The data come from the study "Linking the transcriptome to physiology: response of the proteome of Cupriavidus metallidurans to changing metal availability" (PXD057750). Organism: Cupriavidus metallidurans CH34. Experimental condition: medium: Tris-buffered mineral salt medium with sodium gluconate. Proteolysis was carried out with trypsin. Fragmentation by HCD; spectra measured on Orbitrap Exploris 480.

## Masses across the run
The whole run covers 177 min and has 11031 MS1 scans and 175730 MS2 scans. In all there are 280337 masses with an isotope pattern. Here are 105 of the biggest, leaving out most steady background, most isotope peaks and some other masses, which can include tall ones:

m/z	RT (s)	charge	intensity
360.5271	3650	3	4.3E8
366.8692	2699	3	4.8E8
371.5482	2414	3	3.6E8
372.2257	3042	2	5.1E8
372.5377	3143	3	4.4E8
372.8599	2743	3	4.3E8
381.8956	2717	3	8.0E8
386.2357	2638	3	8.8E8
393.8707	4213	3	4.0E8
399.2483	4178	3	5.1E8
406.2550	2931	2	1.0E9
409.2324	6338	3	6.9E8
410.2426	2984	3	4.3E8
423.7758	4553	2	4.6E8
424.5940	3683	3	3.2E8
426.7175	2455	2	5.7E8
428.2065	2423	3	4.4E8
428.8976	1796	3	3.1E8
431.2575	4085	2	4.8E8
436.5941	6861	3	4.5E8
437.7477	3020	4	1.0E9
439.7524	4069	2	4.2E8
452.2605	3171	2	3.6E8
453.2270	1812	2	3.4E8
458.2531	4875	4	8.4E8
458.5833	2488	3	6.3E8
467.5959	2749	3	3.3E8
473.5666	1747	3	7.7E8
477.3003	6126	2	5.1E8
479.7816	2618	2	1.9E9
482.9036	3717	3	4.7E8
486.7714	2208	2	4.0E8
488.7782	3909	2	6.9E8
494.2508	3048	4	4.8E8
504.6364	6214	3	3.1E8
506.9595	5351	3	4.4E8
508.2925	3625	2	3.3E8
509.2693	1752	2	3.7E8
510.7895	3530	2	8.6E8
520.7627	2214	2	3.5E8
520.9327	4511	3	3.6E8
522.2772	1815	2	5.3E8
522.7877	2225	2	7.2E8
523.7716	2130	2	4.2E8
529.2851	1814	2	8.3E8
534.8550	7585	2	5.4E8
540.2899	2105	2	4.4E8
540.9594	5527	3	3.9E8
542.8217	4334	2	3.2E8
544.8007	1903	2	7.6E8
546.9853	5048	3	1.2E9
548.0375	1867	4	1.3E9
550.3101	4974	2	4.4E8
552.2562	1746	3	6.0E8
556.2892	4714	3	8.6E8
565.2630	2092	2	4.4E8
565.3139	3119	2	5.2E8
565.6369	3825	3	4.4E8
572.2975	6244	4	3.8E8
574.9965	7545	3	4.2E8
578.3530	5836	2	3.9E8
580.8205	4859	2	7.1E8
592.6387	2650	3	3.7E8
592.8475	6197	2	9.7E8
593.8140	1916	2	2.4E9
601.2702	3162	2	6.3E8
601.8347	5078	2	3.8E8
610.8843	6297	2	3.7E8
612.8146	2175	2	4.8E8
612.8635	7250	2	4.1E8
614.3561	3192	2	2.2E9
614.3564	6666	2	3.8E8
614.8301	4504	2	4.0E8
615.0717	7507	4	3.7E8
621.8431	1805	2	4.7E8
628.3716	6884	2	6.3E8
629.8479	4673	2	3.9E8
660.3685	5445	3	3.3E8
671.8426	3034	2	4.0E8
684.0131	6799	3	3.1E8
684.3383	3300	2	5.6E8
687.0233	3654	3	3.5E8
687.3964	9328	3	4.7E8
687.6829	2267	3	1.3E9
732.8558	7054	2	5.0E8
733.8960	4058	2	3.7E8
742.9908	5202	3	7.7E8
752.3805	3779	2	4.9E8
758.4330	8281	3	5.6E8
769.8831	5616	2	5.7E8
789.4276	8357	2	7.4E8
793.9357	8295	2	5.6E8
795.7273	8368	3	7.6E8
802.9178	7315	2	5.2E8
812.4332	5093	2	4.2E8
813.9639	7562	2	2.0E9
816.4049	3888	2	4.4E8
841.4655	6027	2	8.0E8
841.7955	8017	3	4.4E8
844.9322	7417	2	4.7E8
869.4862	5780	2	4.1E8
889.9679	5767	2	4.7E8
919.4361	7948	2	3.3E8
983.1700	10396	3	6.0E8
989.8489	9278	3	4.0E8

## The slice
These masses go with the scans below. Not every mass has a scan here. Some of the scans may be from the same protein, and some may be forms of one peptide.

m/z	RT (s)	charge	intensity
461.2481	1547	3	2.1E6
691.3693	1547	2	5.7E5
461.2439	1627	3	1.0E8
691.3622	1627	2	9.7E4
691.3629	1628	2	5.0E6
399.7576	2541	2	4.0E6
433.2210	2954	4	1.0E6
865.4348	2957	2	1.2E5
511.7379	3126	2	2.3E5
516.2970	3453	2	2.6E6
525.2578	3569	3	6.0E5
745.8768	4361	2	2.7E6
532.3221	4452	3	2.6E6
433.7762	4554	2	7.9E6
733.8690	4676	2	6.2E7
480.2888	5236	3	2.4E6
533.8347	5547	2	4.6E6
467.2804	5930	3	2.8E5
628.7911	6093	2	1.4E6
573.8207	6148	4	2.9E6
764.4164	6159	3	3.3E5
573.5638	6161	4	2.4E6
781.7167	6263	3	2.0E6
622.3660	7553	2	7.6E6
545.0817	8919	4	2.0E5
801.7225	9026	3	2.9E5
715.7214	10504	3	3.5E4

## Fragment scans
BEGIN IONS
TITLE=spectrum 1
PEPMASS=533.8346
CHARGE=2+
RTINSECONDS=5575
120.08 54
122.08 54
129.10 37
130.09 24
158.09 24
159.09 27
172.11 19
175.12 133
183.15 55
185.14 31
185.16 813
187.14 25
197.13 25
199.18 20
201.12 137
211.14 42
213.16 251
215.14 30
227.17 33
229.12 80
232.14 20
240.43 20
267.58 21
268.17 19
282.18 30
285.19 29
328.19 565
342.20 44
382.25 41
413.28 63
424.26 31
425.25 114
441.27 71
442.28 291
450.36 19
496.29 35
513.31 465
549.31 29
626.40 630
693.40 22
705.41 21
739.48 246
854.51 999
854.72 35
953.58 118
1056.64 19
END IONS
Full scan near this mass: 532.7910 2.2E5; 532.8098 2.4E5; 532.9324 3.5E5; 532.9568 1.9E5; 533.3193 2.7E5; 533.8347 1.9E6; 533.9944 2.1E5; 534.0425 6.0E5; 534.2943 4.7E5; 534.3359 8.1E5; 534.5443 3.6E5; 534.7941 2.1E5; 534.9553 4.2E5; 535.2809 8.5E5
Best match: IVDIIAPIGR 99%
From: Transcription termination factor Rho (rho, Q1LLG2)
Ions assigned: 854.51: y8, 185.16: a2, 626.40: y6, 328.19: b3, 513.31: y5, 442.28: y4, 213.16: b2, 739.48: y7, 201.12: int(DI-CO), 175.12: y1, 953.58: y9, 425.25: y4-NH3, 229.12: int(DI), 441.27: b4, 413.28: a4, 183.15: int(PI-CO), 342.20: int(DII), 211.14: int(PI), 496.29: y5-NH3, 227.17: int(II), 424.26: y4-H2O, 282.18: int(IAP), 158.09: y1-NH3, 199.18: int(II-CO), 232.14: y2, 268.17: int(PIG)

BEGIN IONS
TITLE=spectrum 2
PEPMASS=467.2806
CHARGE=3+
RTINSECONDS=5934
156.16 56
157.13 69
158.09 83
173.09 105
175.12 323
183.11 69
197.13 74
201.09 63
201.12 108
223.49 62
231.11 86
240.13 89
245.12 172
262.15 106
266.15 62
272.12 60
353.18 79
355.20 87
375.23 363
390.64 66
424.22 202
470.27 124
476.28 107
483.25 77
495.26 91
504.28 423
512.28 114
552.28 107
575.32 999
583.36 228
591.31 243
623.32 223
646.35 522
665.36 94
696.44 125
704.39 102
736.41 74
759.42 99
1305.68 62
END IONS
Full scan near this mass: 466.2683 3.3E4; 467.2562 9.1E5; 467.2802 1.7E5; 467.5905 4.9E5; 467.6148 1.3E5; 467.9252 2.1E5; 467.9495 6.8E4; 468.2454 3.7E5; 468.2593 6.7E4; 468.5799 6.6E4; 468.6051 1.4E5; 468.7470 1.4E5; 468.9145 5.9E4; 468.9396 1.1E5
Best match: RDVVILLDSITR 99%
From: Transcription termination factor Rho (rho, Q1LLG2)
Ions assigned: 175.12: y1, 591.31: y5, 583.36: b5, 696.44: b6, 470.27: b4, 476.28: y4, 704.39: y6, 158.09: y1-NH3

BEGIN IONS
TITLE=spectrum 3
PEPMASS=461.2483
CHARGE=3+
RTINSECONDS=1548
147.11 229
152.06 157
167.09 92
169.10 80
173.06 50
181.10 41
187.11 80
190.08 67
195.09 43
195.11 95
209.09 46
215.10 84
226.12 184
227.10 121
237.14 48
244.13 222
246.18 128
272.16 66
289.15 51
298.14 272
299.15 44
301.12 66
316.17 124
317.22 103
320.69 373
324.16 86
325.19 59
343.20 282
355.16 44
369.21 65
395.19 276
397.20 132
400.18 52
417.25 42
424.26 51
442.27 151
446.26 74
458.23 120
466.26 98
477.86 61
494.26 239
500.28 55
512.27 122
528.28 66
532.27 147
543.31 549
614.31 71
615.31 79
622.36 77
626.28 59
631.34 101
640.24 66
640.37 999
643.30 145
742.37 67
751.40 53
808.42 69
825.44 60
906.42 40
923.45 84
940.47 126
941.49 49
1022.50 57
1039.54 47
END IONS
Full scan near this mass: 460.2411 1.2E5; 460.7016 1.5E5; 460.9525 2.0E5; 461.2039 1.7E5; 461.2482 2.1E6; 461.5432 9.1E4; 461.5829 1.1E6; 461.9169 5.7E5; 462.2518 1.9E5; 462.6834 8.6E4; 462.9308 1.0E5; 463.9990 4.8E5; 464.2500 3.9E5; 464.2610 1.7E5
Best match: VDKVN(deam)GQPPEAVK 95%
From: Transcription termination factor Rho (rho, Q1LLG2)
Ions assigned: 640.37: y6, 543.31: y5, 320.69: y6(2+), 343.20: b3, 395.19: int(PPEA), 298.14: int(PEA), 494.26: int(PPEAV), 147.11: y1, 244.13: int(DK), 226.12: int(QP), 442.27: b4, 246.18: y2, 940.47: y9, 227.10: int(PE), 458.23: int(DKVN(deam)), 317.22: y3, 195.11: int(PP), 324.16: int(PPE), 923.45: y9-NH3, 215.10: b2, 187.11: a2, 622.36: y6-H2O, 446.26: y4, 614.31: b6, 808.42: y8-NH3, 742.37: b7, 272.16: y5(2+), 301.12: int(N(deam)GQ), 825.44: y8, 325.19: b3-H2O, 751.40: y7-NH3, 400.18: int(VN(deam)GQ), 424.26: b4-H2O, 173.06: int(N(deam)G), 1039.54: y10, 209.09: int(PE-H2O), 299.15: b6-NH3(2+)

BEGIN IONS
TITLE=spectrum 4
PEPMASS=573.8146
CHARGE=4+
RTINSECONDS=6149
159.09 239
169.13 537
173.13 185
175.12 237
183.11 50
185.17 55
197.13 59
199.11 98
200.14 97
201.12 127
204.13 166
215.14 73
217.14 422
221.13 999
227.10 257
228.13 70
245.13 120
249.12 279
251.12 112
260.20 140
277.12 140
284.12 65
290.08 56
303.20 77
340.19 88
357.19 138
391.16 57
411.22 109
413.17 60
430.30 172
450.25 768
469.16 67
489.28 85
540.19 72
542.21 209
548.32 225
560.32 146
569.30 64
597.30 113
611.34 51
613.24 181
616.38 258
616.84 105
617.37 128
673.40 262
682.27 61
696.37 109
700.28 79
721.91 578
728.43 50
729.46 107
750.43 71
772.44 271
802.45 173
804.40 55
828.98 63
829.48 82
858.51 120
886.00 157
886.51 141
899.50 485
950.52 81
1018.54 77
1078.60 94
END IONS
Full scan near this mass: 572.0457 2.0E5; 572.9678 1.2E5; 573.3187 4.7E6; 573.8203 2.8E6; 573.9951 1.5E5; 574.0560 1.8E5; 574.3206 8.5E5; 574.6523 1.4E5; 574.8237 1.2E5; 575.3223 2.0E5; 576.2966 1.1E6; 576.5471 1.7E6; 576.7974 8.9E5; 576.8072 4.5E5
Best match: IMFENLTPLHPNRPLTLER with an M+1 precursor 99%
From: Transcription termination factor Rho (rho, Q1LLG2)
Ions assigned: 721.91: y12(2+), 217.14: a2, 772.44: y13(2+), 175.12: y1, 548.32: y9(2+), 886.00: y15(2+), 245.13: b2, 616.84: y10(2+), 1078.60: y9-NH3, 829.48: y14(2+) isotope, 950.52: y16(2+), 569.30: precursor-NH3(4+), 828.98: y14(2+), 391.16: int(FEN), 728.43: y6

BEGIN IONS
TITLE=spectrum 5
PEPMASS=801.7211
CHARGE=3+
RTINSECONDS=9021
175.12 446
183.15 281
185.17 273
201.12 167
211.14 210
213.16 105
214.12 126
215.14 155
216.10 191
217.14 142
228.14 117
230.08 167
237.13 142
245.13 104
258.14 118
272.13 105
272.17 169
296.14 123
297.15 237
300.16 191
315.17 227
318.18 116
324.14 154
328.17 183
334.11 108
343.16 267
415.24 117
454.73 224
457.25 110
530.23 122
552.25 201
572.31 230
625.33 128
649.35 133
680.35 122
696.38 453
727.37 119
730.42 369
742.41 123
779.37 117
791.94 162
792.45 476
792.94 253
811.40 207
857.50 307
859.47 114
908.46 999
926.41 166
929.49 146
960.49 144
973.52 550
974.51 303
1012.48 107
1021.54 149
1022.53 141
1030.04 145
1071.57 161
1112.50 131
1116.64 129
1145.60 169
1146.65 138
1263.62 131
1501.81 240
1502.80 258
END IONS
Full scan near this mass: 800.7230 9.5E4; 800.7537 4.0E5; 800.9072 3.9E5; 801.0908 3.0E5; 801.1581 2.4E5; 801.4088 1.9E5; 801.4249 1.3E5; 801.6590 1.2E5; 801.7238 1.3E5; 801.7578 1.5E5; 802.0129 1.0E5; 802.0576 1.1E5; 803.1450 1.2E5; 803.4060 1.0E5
Best match: M(ox)GETIYGDGTLEVLPDGFGFLR 90%
From: Transcription termination factor Rho (rho, Q1LLG2)
Ions assigned: 908.46: y8, 696.38: y6, 175.12: y1, 1502.80: y14-H2O, 454.73: y8(2+), 811.40: y7, 230.08: int(GDG), 1021.54: y9, 625.33: y11(2+), 530.23: b5-H2O, 318.18: int(GFL)

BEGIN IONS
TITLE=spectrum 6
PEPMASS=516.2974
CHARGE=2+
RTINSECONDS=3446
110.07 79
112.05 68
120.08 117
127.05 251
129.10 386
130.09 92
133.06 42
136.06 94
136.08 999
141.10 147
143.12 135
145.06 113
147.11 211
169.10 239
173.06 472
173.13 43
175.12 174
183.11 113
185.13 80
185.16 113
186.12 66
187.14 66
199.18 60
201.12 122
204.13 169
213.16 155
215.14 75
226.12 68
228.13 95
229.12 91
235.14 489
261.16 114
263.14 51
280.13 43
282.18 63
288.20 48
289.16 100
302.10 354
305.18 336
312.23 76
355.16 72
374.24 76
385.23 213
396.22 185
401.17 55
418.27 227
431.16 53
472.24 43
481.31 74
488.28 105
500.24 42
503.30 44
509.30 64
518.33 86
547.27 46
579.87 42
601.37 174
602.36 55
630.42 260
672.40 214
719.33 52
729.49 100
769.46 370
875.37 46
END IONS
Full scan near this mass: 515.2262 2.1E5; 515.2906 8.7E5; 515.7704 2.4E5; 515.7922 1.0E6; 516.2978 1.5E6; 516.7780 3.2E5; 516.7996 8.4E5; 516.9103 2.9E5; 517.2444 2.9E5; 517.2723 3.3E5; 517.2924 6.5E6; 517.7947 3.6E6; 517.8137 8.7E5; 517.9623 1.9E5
Best match: VYPAINLNK 99%
From: Transcription termination factor Rho (rho, Q1LLG2)
Ions assigned: 136.08: imm(Y), 235.14: a2, 129.10: y1-H2O, 769.46: y7, 672.40: y6, 385.23: y7(2+), 147.11: y1, 396.22: int(PAIN), 601.37: y5, 261.16: y2, 488.28: y4, 130.09: y1-NH3, 374.24: y3, 282.18: int(PAI), 263.14: b2

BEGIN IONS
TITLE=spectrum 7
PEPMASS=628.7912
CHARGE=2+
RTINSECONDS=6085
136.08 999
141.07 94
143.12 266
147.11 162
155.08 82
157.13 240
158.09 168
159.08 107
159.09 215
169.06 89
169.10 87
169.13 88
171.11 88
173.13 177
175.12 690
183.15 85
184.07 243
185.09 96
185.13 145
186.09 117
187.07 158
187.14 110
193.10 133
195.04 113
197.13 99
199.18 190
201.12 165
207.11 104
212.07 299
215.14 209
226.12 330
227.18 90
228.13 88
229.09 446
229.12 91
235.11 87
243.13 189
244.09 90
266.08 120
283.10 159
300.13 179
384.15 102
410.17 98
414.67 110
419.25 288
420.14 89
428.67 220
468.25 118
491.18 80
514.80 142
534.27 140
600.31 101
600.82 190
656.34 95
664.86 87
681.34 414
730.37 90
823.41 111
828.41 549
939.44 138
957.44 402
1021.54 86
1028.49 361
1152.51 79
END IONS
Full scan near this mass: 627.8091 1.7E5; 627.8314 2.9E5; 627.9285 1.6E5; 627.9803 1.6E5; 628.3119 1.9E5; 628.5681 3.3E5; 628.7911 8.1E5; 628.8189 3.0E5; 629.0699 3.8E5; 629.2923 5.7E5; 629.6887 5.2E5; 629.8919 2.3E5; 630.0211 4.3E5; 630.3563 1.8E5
Best match: NNAEFFDLMR 99%
From: Transcription termination factor Rho (rho, Q1LLG2)
Ions assigned: 175.12: y1, 828.41: y6, 229.09: b2, 681.34: y5, 957.44: y7, 1028.49: y8, 212.07: b2-NH3, 419.25: y3, 300.13: b3, 158.09: y1-NH3, 283.10: b3-NH3, 534.27: y4, 939.44: y7-H2O, 410.17: int(FFD)

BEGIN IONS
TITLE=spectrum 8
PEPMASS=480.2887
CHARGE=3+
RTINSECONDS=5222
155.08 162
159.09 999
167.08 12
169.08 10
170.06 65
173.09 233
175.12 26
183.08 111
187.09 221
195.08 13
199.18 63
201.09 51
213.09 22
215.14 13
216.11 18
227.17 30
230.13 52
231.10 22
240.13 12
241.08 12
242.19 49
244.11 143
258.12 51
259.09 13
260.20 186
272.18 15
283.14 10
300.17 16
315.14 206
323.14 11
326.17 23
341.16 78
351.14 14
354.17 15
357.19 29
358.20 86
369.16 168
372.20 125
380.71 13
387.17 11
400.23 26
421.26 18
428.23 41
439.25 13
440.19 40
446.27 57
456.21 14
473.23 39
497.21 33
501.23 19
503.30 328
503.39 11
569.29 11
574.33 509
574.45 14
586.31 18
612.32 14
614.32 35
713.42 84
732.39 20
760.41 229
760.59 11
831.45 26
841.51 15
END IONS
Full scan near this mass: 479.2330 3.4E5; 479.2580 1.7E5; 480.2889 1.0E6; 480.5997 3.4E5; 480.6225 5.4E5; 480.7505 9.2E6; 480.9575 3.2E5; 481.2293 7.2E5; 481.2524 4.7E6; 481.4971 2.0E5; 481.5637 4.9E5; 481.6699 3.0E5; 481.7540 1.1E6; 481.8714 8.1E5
Best match: EELLIKPDILQK 90%
From: Transcription termination factor Rho (rho, Q1LLG2)
Ions assigned: 574.33: b10-NH3(2+), 713.42: y6, 231.10: a2, 421.26: y7(2+), 300.17: y5-NH3(2+), 841.51: y7, 354.17: b3-H2O, 259.09: b2, 241.08: b2-H2O
Likely also present: EAWAGWLK, 2+, precursor 480.75. Ions: 201.09: b2, 260.20: y2, 387.17: b3, 446.27: y3, 503.30: y4, 760.41: y6, 831.45: y7

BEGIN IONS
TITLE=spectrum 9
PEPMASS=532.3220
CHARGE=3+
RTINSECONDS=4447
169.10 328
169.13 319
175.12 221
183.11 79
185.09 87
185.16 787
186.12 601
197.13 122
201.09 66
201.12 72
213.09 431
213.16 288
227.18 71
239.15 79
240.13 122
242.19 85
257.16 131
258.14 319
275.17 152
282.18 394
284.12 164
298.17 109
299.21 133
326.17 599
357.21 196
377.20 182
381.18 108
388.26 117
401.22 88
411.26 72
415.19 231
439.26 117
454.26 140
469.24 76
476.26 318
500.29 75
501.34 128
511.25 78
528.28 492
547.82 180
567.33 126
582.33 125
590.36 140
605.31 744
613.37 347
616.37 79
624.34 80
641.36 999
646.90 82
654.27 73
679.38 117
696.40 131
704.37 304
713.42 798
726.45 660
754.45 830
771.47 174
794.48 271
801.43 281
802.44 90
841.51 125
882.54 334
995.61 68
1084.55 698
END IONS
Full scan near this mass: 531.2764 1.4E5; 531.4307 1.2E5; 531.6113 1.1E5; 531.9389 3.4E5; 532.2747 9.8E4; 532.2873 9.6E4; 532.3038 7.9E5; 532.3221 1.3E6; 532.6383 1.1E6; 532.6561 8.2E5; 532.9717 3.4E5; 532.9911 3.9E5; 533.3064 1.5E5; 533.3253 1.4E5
Against scan 8, this peptide measures about 156.10 Da heavier. Recurring here: that scan's y6 and y7. Shifted by that mass: that scan's b2 to 415.19 (b3 here).
Best match: REELLIKPDILQK 99%
From: Transcription termination factor Rho (rho, Q1LLG2)
Ions assigned: 641.36: b5, 754.45: b6, 713.42: y6, 726.45: a6, 326.17: int(PDI), 528.28: b4, 613.37: a5, 882.54: b7, 258.14: y2-NH3, 415.19: b3, 357.21: y6(2+), 547.82: b9(2+), 275.17: y2, 454.26: int(IKPD), 696.40: y6-NH3, 257.16: y2-H2O, 501.34: y4, 841.51: y7, 388.26: y3, 439.26: int(PDIL), 646.90: y11-NH3(2+), 624.34: b5-NH3, 616.37: y5, 511.25: b4-NH3, 500.29: a4

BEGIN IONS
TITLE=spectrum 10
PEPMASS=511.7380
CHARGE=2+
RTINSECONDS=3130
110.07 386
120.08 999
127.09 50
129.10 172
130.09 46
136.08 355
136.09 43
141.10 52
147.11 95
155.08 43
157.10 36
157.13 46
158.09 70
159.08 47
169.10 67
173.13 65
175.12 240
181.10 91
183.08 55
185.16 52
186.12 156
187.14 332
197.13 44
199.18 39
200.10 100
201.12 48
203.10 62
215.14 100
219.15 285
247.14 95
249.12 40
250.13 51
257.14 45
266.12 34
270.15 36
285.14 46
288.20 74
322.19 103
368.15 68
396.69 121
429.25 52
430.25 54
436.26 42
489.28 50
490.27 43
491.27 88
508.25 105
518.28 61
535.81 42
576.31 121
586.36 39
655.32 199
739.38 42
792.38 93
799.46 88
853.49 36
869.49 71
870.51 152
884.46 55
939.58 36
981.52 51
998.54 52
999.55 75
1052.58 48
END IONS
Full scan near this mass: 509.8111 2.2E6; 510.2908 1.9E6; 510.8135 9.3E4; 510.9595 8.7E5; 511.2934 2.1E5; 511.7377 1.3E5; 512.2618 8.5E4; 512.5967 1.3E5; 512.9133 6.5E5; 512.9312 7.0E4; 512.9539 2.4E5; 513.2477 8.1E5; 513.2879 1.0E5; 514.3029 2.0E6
Best match: no reliable match

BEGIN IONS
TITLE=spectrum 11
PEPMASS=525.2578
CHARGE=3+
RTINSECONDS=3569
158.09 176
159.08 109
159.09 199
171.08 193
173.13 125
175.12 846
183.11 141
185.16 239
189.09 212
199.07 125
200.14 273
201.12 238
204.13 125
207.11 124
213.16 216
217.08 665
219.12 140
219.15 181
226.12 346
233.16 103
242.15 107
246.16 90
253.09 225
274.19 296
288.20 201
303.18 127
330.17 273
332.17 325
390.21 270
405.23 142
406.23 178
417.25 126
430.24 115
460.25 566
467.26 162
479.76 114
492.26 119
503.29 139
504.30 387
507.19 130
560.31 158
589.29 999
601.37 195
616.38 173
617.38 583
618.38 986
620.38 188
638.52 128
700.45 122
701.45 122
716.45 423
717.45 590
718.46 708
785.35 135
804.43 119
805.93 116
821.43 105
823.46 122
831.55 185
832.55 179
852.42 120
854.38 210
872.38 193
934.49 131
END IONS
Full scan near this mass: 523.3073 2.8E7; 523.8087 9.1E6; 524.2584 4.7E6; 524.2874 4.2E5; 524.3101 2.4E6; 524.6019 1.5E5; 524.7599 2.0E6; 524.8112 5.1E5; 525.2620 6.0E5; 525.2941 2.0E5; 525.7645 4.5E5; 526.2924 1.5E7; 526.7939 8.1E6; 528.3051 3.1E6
Best match: FNLHTGDSIEGEVR 80% or another sequence or form 20%
From: Transcription termination factor Rho (rho, Q1LLG2), if the peptide is right
Ions assigned: 589.29: y5, 175.12: y1, 460.25: y4, 274.19: y2, 330.17: int(SIE), 854.38: b8-H2O, 872.38: b8, 158.09: y1-NH3, 785.35: b7

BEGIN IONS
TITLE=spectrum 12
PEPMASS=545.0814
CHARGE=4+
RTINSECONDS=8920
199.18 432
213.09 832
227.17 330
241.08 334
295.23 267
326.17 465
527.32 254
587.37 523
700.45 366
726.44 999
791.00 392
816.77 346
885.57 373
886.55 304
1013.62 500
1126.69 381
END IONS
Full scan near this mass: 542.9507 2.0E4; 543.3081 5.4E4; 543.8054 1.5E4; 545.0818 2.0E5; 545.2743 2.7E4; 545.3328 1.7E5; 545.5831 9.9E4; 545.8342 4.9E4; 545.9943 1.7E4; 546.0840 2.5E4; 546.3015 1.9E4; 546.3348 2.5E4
Best match: EELLIKPDILQK(cam)IWILR 40% or another sequence or form 60%
From: Transcription termination factor Rho (rho, Q1LLG2), if the peptide is right
Ions assigned: 726.44: b6, 213.09: int(PD), 587.37: y4, 1013.62: y7, 199.18: int(LL-CO), 885.57: y6, 700.45: y5, 241.08: b2-H2O, 227.17: int(LL)

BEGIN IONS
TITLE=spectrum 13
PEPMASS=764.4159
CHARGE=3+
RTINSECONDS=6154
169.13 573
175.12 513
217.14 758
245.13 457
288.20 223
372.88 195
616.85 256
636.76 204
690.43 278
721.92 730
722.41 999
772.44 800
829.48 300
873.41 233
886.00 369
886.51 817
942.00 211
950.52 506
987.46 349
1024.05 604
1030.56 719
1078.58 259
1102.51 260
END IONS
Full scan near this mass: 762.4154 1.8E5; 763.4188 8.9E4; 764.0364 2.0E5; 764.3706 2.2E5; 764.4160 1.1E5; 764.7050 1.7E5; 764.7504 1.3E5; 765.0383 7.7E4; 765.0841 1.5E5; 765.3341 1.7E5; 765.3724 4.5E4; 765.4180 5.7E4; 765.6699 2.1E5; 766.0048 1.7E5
Best match: IMFENLTPLHPNRPLTLER 90%
From: Transcription termination factor Rho (rho, Q1LLG2)
Ions assigned: 722.41: y12(2+) isotope, 772.44: y13(2+), 217.14: a2, 721.92: y12(2+), 1024.05: y17(2+), 175.12: y1, 950.52: y16(2+), 245.13: b2, 886.00: y15(2+), 616.85: y10(2+), 942.00: y16-NH3(2+)

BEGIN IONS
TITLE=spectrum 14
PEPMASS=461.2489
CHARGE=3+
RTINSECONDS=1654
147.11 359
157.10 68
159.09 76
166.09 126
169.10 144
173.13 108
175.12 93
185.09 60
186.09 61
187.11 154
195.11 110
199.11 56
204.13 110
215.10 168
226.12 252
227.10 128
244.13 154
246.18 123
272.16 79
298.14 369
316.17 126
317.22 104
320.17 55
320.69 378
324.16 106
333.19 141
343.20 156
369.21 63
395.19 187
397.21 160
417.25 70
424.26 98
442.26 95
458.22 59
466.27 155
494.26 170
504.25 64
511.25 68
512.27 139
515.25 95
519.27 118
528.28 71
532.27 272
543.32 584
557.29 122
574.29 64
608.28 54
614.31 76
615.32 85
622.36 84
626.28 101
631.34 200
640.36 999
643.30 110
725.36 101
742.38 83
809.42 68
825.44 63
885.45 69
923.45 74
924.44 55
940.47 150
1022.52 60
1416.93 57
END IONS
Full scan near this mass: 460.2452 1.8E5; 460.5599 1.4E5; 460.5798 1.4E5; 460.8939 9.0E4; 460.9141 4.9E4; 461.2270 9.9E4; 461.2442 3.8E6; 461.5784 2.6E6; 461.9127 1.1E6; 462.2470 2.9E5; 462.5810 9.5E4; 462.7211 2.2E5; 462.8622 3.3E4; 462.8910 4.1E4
Same precursor as scan 3, but 2 min later. The peaks in common include that scan's y2, y3, y5, y5(2+), y6, y6(2+), y8 and y9.
Best match: VDKVN(deam)GQPPEAVK 99%
From: Transcription termination factor Rho (rho, Q1LLG2)
Ions assigned: 640.36: y6, 543.32: y5, 320.69: y6(2+), 298.14: int(PEA), 147.11: y1, 226.12: int(QP), 395.19: int(PPEA), 494.26: int(PPEAV), 215.10: b2, 397.21: int(PEAV), 343.20: b3, 187.11: a2, 244.13: int(DK), 940.47: y9, 227.10: int(PE), 246.18: y2, 557.29: b5, 195.11: int(PP), 324.16: int(PPE), 317.22: y3, 725.36: b7-NH3, 424.26: b4-H2O, 442.26: b4, 622.36: y6-H2O, 742.38: b7, 272.16: y5(2+), 614.31: b6, 923.45: y9-NH3, 825.44: y8, 186.09: int(GQ), 1022.52: y10-NH3, 199.11: int(PE-CO)

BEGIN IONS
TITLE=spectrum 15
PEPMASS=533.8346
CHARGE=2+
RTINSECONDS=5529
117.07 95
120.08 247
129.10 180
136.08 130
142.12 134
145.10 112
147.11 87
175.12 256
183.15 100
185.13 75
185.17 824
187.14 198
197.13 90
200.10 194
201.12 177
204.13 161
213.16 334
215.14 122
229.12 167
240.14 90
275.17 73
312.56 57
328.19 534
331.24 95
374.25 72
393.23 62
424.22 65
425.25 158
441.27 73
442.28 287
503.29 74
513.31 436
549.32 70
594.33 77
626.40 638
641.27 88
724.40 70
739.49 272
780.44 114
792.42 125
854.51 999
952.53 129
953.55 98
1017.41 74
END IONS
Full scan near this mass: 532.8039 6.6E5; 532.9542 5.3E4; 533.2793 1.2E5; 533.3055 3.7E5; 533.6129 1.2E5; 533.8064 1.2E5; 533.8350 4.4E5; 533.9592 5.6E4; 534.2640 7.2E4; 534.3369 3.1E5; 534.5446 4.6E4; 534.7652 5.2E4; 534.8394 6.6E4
The same precursor as scan 1. Recurring here: scan 1's b3, b4, y1, y4, y5, y6, y7 and y8.
Best match: IVDIIAPIGR 99%
From: Transcription termination factor Rho (rho, Q1LLG2)
Ions assigned: 854.51: y8, 185.17: a2, 626.40: y6, 328.19: b3, 513.31: y5, 213.16: b2, 442.28: y4, 739.49: y7, 175.12: y1, 201.12: int(DI-CO), 229.12: int(DI), 425.25: y4-NH3, 185.13: int(IA), 441.27: b4

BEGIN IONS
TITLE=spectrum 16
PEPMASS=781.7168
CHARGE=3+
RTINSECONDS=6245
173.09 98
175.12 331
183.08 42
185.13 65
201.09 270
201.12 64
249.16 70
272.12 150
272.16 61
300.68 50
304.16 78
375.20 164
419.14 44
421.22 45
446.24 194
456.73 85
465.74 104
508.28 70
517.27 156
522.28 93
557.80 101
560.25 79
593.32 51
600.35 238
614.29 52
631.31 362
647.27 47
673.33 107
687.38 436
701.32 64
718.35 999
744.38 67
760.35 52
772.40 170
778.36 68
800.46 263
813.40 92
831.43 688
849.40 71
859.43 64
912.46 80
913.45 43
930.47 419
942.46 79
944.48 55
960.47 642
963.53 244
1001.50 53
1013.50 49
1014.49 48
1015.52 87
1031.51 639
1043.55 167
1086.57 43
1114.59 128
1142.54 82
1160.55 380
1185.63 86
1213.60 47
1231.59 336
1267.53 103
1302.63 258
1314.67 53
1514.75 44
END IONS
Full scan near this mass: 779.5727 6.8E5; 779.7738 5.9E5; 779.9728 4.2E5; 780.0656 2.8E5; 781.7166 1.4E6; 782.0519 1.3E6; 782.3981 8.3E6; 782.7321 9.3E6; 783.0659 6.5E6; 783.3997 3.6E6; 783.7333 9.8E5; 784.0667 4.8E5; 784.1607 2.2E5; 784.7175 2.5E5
Best match: SPETSYLASTDDIYISPSQIR 90%
From: Transcription termination factor Rho (rho, Q1LLG2)
Ions assigned: 831.43: y15-NH3(2+), 687.38: y6, 175.12: y1, 800.46: y7, 963.53: y8, 600.35: y5, 272.12: int(SPS), 1267.53: b12, 912.46: y16-H2O(2+), 849.40: b8, 778.36: b7, 272.16: int(LAS), 760.35: b7-H2O, 300.68: y5(2+), 647.27: b6-H2O, 419.14: int(STDD)
Likely also present: MNKGELVSAIAAEAELSNAAAER, 3+, precursor 782.40. Ions: 304.16: y2, 375.20: y3, 446.24: y4, 517.27: y5, 560.25: b5, 631.31: y6, 673.33: b6, 718.35: y7, 772.40: b7, 859.43: b8, 930.47: b9, 960.47: y9, 1031.51: y10, 1043.55: b10, 1114.59: b11, 1160.55: y11, 1185.63: b12, 1231.59: y12, 1302.63: y13, 1314.67: b13, 1514.75: b15

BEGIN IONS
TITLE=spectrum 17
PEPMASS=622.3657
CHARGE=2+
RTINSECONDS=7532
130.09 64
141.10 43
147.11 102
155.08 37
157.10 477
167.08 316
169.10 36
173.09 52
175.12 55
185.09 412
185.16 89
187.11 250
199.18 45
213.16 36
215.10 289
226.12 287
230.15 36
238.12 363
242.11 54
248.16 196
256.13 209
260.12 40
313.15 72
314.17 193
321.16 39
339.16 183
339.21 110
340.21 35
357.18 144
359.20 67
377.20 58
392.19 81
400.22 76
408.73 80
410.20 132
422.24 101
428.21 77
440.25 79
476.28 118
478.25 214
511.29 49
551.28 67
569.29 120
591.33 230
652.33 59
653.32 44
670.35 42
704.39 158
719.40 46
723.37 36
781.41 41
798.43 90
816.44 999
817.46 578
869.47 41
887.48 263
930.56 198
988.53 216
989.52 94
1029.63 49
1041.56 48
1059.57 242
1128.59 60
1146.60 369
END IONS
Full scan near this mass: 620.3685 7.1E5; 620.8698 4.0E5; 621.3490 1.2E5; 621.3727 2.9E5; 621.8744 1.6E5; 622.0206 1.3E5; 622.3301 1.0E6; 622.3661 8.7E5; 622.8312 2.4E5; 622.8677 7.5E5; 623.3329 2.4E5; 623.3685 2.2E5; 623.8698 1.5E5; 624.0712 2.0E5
Compared with scan 2, this peptide measures about 156.10 Da lighter. Recurring here: scan 2's y1, y4 and y6. Shifted by that mass: scan 2's b4 to 314.17 (b3 here).
Best match: DVVILLDSITR 90%
From: Transcription termination factor Rho (rho, Q1LLG2)
Ions assigned: 215.10: b2, 187.11: a2, 930.56: y8, 314.17: b3, 704.39: y6, 476.28: y4, 175.12: y1, 1029.63: y9

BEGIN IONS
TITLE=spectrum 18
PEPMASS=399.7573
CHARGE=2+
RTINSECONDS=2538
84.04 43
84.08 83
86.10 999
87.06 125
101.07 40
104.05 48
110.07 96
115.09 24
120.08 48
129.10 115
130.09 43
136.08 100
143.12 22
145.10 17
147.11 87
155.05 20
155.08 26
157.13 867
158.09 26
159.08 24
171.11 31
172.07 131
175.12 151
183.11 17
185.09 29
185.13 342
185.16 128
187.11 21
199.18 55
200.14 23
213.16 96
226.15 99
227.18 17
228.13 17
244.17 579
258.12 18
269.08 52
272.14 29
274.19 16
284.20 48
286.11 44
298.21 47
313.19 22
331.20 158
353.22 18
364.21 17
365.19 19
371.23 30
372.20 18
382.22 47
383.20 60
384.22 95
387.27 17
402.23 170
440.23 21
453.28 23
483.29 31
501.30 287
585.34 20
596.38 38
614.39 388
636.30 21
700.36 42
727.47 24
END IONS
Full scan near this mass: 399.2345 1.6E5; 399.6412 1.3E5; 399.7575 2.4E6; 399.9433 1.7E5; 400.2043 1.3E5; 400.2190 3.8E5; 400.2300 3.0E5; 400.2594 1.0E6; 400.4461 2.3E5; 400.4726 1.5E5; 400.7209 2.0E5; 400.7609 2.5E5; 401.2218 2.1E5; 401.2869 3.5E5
Best match: ALLVASPK 99%
From: Transcription termination factor Rho (rho, Q1LLG2)
Ions assigned: 86.10: imm(L/I), 157.13: a2, 244.17: y2, 614.39: y6, 185.13: b2, 501.30: y5, 402.23: y4, 331.20: y3, 185.16: int(LV-CO), 129.10: y1-H2O, 226.15: y2-H2O, 213.16: int(LV), 384.22: y4-H2O, 147.11: y1, 84.08: imm(K-NH3), 284.20: int(LVA), 298.21: b3, 130.09: y1-NH3, 596.38: y6-H2O, 171.11: int(VA), 483.29: y5-H2O, 185.09: int(SP), 727.47: y7, 159.08: int(AS), 313.19: y3-H2O, 143.12: int(VA-CO)

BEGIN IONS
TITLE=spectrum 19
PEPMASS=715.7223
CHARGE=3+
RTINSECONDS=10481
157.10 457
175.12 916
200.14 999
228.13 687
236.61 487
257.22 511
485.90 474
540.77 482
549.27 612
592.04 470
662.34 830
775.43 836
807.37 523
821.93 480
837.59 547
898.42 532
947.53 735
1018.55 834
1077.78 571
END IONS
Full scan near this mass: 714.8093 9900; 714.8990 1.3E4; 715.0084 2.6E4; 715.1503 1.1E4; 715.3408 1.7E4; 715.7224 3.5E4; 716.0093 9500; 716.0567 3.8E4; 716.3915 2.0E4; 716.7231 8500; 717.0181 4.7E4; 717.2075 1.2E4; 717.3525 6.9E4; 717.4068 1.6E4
Best match: NLEEGGSLTIIATALIETGSR 90%
From: Transcription termination factor Rho (rho, Q1LLG2)
Ions assigned: 200.14: a2, 175.12: y1, 775.43: y7, 1018.55: y10, 662.34: y6, 947.53: y9, 228.13: b2, 549.27: y5

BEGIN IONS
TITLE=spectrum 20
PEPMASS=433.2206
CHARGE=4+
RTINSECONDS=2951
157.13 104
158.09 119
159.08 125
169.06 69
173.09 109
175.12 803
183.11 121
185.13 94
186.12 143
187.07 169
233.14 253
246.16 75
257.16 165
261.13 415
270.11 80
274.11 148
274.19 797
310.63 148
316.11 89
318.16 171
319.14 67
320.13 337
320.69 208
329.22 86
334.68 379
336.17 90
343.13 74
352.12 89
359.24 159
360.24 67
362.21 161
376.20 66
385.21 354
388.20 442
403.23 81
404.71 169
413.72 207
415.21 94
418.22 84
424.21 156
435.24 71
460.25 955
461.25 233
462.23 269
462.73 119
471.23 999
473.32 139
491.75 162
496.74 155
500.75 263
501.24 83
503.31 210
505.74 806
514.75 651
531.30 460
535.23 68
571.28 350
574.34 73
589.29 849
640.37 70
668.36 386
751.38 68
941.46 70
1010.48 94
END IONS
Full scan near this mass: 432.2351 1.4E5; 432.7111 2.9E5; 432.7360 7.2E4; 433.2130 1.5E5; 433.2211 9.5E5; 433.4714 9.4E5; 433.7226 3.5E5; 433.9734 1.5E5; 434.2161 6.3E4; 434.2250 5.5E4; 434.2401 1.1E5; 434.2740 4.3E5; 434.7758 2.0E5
Best match: RFNLHTGDSIEGEVR 99%
From: Transcription termination factor Rho (rho, Q1LLG2)
Ions assigned: 471.23: b8(2+), 460.25: y4, 589.29: y5, 505.74: b9-H2O(2+), 175.12: y1, 274.19: y2, 514.75: b9(2+), 531.30: b4, 668.36: b5, 334.68: b5(2+), 385.21: b6(2+), 571.28: b10(2+), 503.31: a4, 413.72: b7(2+), 187.07: int(EG), 404.71: b7-H2O(2+), 257.16: y2-NH3, 424.21: b11(3+), 274.11: int(TGD), 159.08: int(TG), 158.09: y1-NH3, 1010.48: b9-H2O, 316.11: int(EGE), 418.22: b3, 403.23: y3, 941.46: b8, 169.06: int(EG-H2O), 376.20: b6-H2O(2+)

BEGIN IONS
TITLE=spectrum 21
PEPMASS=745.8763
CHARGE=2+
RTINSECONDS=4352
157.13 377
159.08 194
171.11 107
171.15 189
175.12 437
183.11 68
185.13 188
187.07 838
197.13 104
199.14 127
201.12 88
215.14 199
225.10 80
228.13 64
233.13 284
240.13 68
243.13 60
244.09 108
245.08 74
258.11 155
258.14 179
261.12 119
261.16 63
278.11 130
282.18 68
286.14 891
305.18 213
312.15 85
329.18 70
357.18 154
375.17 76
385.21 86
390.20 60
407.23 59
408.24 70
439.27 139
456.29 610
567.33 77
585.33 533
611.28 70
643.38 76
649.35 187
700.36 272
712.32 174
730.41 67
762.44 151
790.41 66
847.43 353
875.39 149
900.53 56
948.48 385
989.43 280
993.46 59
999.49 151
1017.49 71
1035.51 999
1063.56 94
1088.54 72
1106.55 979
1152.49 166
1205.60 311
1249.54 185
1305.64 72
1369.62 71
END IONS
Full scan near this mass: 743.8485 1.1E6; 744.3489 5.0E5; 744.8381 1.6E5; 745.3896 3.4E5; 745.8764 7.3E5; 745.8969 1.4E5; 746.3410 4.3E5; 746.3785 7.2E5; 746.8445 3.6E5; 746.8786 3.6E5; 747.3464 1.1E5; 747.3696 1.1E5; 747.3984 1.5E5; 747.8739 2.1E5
Best match: GEVVASTFDEPAIR 99%
From: Transcription termination factor Rho (rho, Q1LLG2)
Ions assigned: 1035.51: y9, 1106.55: y10, 286.14: b3, 187.07: b2, 456.29: y4, 585.33: y5, 175.12: y1, 948.48: y8, 157.13: int(AI-CO), 847.43: y7, 1205.60: y11, 700.36: y6, 159.08: a2, 171.15: int(VV-CO), 185.13: int(AI), 258.14: a3, 439.27: y4-NH3, 199.14: int(VV), 171.11: int(VA), 385.21: b4, 245.08: int(DE), 1088.54: y10-H2O, 1017.49: y9-H2O, 282.18: int(PAI)
Likely also present: EIPYNYTSFSDR, 2+, precursor 746.34. Ions: 243.13: b2, 611.28: y5, 712.32: y6, 875.39: y7, 989.43: y8, 1152.49: y9, 1249.54: y10

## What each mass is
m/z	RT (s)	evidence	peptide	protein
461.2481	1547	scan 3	VDKVN(deam)GQPPEAVK	rho
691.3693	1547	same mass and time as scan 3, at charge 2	VDKVN(deam)GQPPEAVK	rho
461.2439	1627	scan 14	VDKVN(deam)GQPPEAVK	rho
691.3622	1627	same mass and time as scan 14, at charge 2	VDKVN(deam)GQPPEAVK	rho
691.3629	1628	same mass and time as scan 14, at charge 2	VDKVN(deam)GQPPEAVK	rho
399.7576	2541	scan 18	ALLVASPK	rho
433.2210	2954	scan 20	RFNLHTGDSIEGEVR	rho
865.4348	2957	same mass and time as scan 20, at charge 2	RFNLHTGDSIEGEVR	rho
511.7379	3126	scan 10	unknown	-
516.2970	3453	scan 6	VYPAINLNK	rho
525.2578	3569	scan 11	FNLHTGDSIEGEVR (uncertain)	rho, if the peptide is right
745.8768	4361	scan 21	GEVVASTFDEPAIR	rho
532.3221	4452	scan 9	REELLIKPDILQK	rho
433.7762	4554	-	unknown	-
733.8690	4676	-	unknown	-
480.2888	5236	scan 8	EELLIKPDILQK	rho
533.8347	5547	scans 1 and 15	IVDIIAPIGR	rho
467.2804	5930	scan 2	RDVVILLDSITR	rho
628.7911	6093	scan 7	NNAEFFDLMR	rho
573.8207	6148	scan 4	IMFENLTPLHPNRPLTLER with an M+1 precursor	rho
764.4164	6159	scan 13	IMFENLTPLHPNRPLTLER	rho
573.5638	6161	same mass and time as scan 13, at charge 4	IMFENLTPLHPNRPLTLER	rho
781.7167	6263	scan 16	SPETSYLASTDDIYISPSQIR	rho
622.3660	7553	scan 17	DVVILLDSITR	rho
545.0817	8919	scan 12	EELLIKPDILQK(cam)IWILR (only a guess)	rho, if the peptide is right
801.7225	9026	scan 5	M(ox)GETIYGDGTLEVLPDGFGFLR	rho
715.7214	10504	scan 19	NLEEGGSLTIIATALIETGSR	rho

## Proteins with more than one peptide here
- Scans 1, 2, 3, 4, 5, 6, 7, 8, 9, 13, 14, 15, 16, 17, 18, 19, 20 and 21: 15 peptides of Transcription termination factor Rho (rho, Q1LLG2). These scans cover residues 45-102, 116-128, 131-149, 161-170, 174-181, 225-238, 258-269, 306-326, 354-362, 367-379 and 408-417 of its 420 residues. Scans 11 and 12 may belong here too.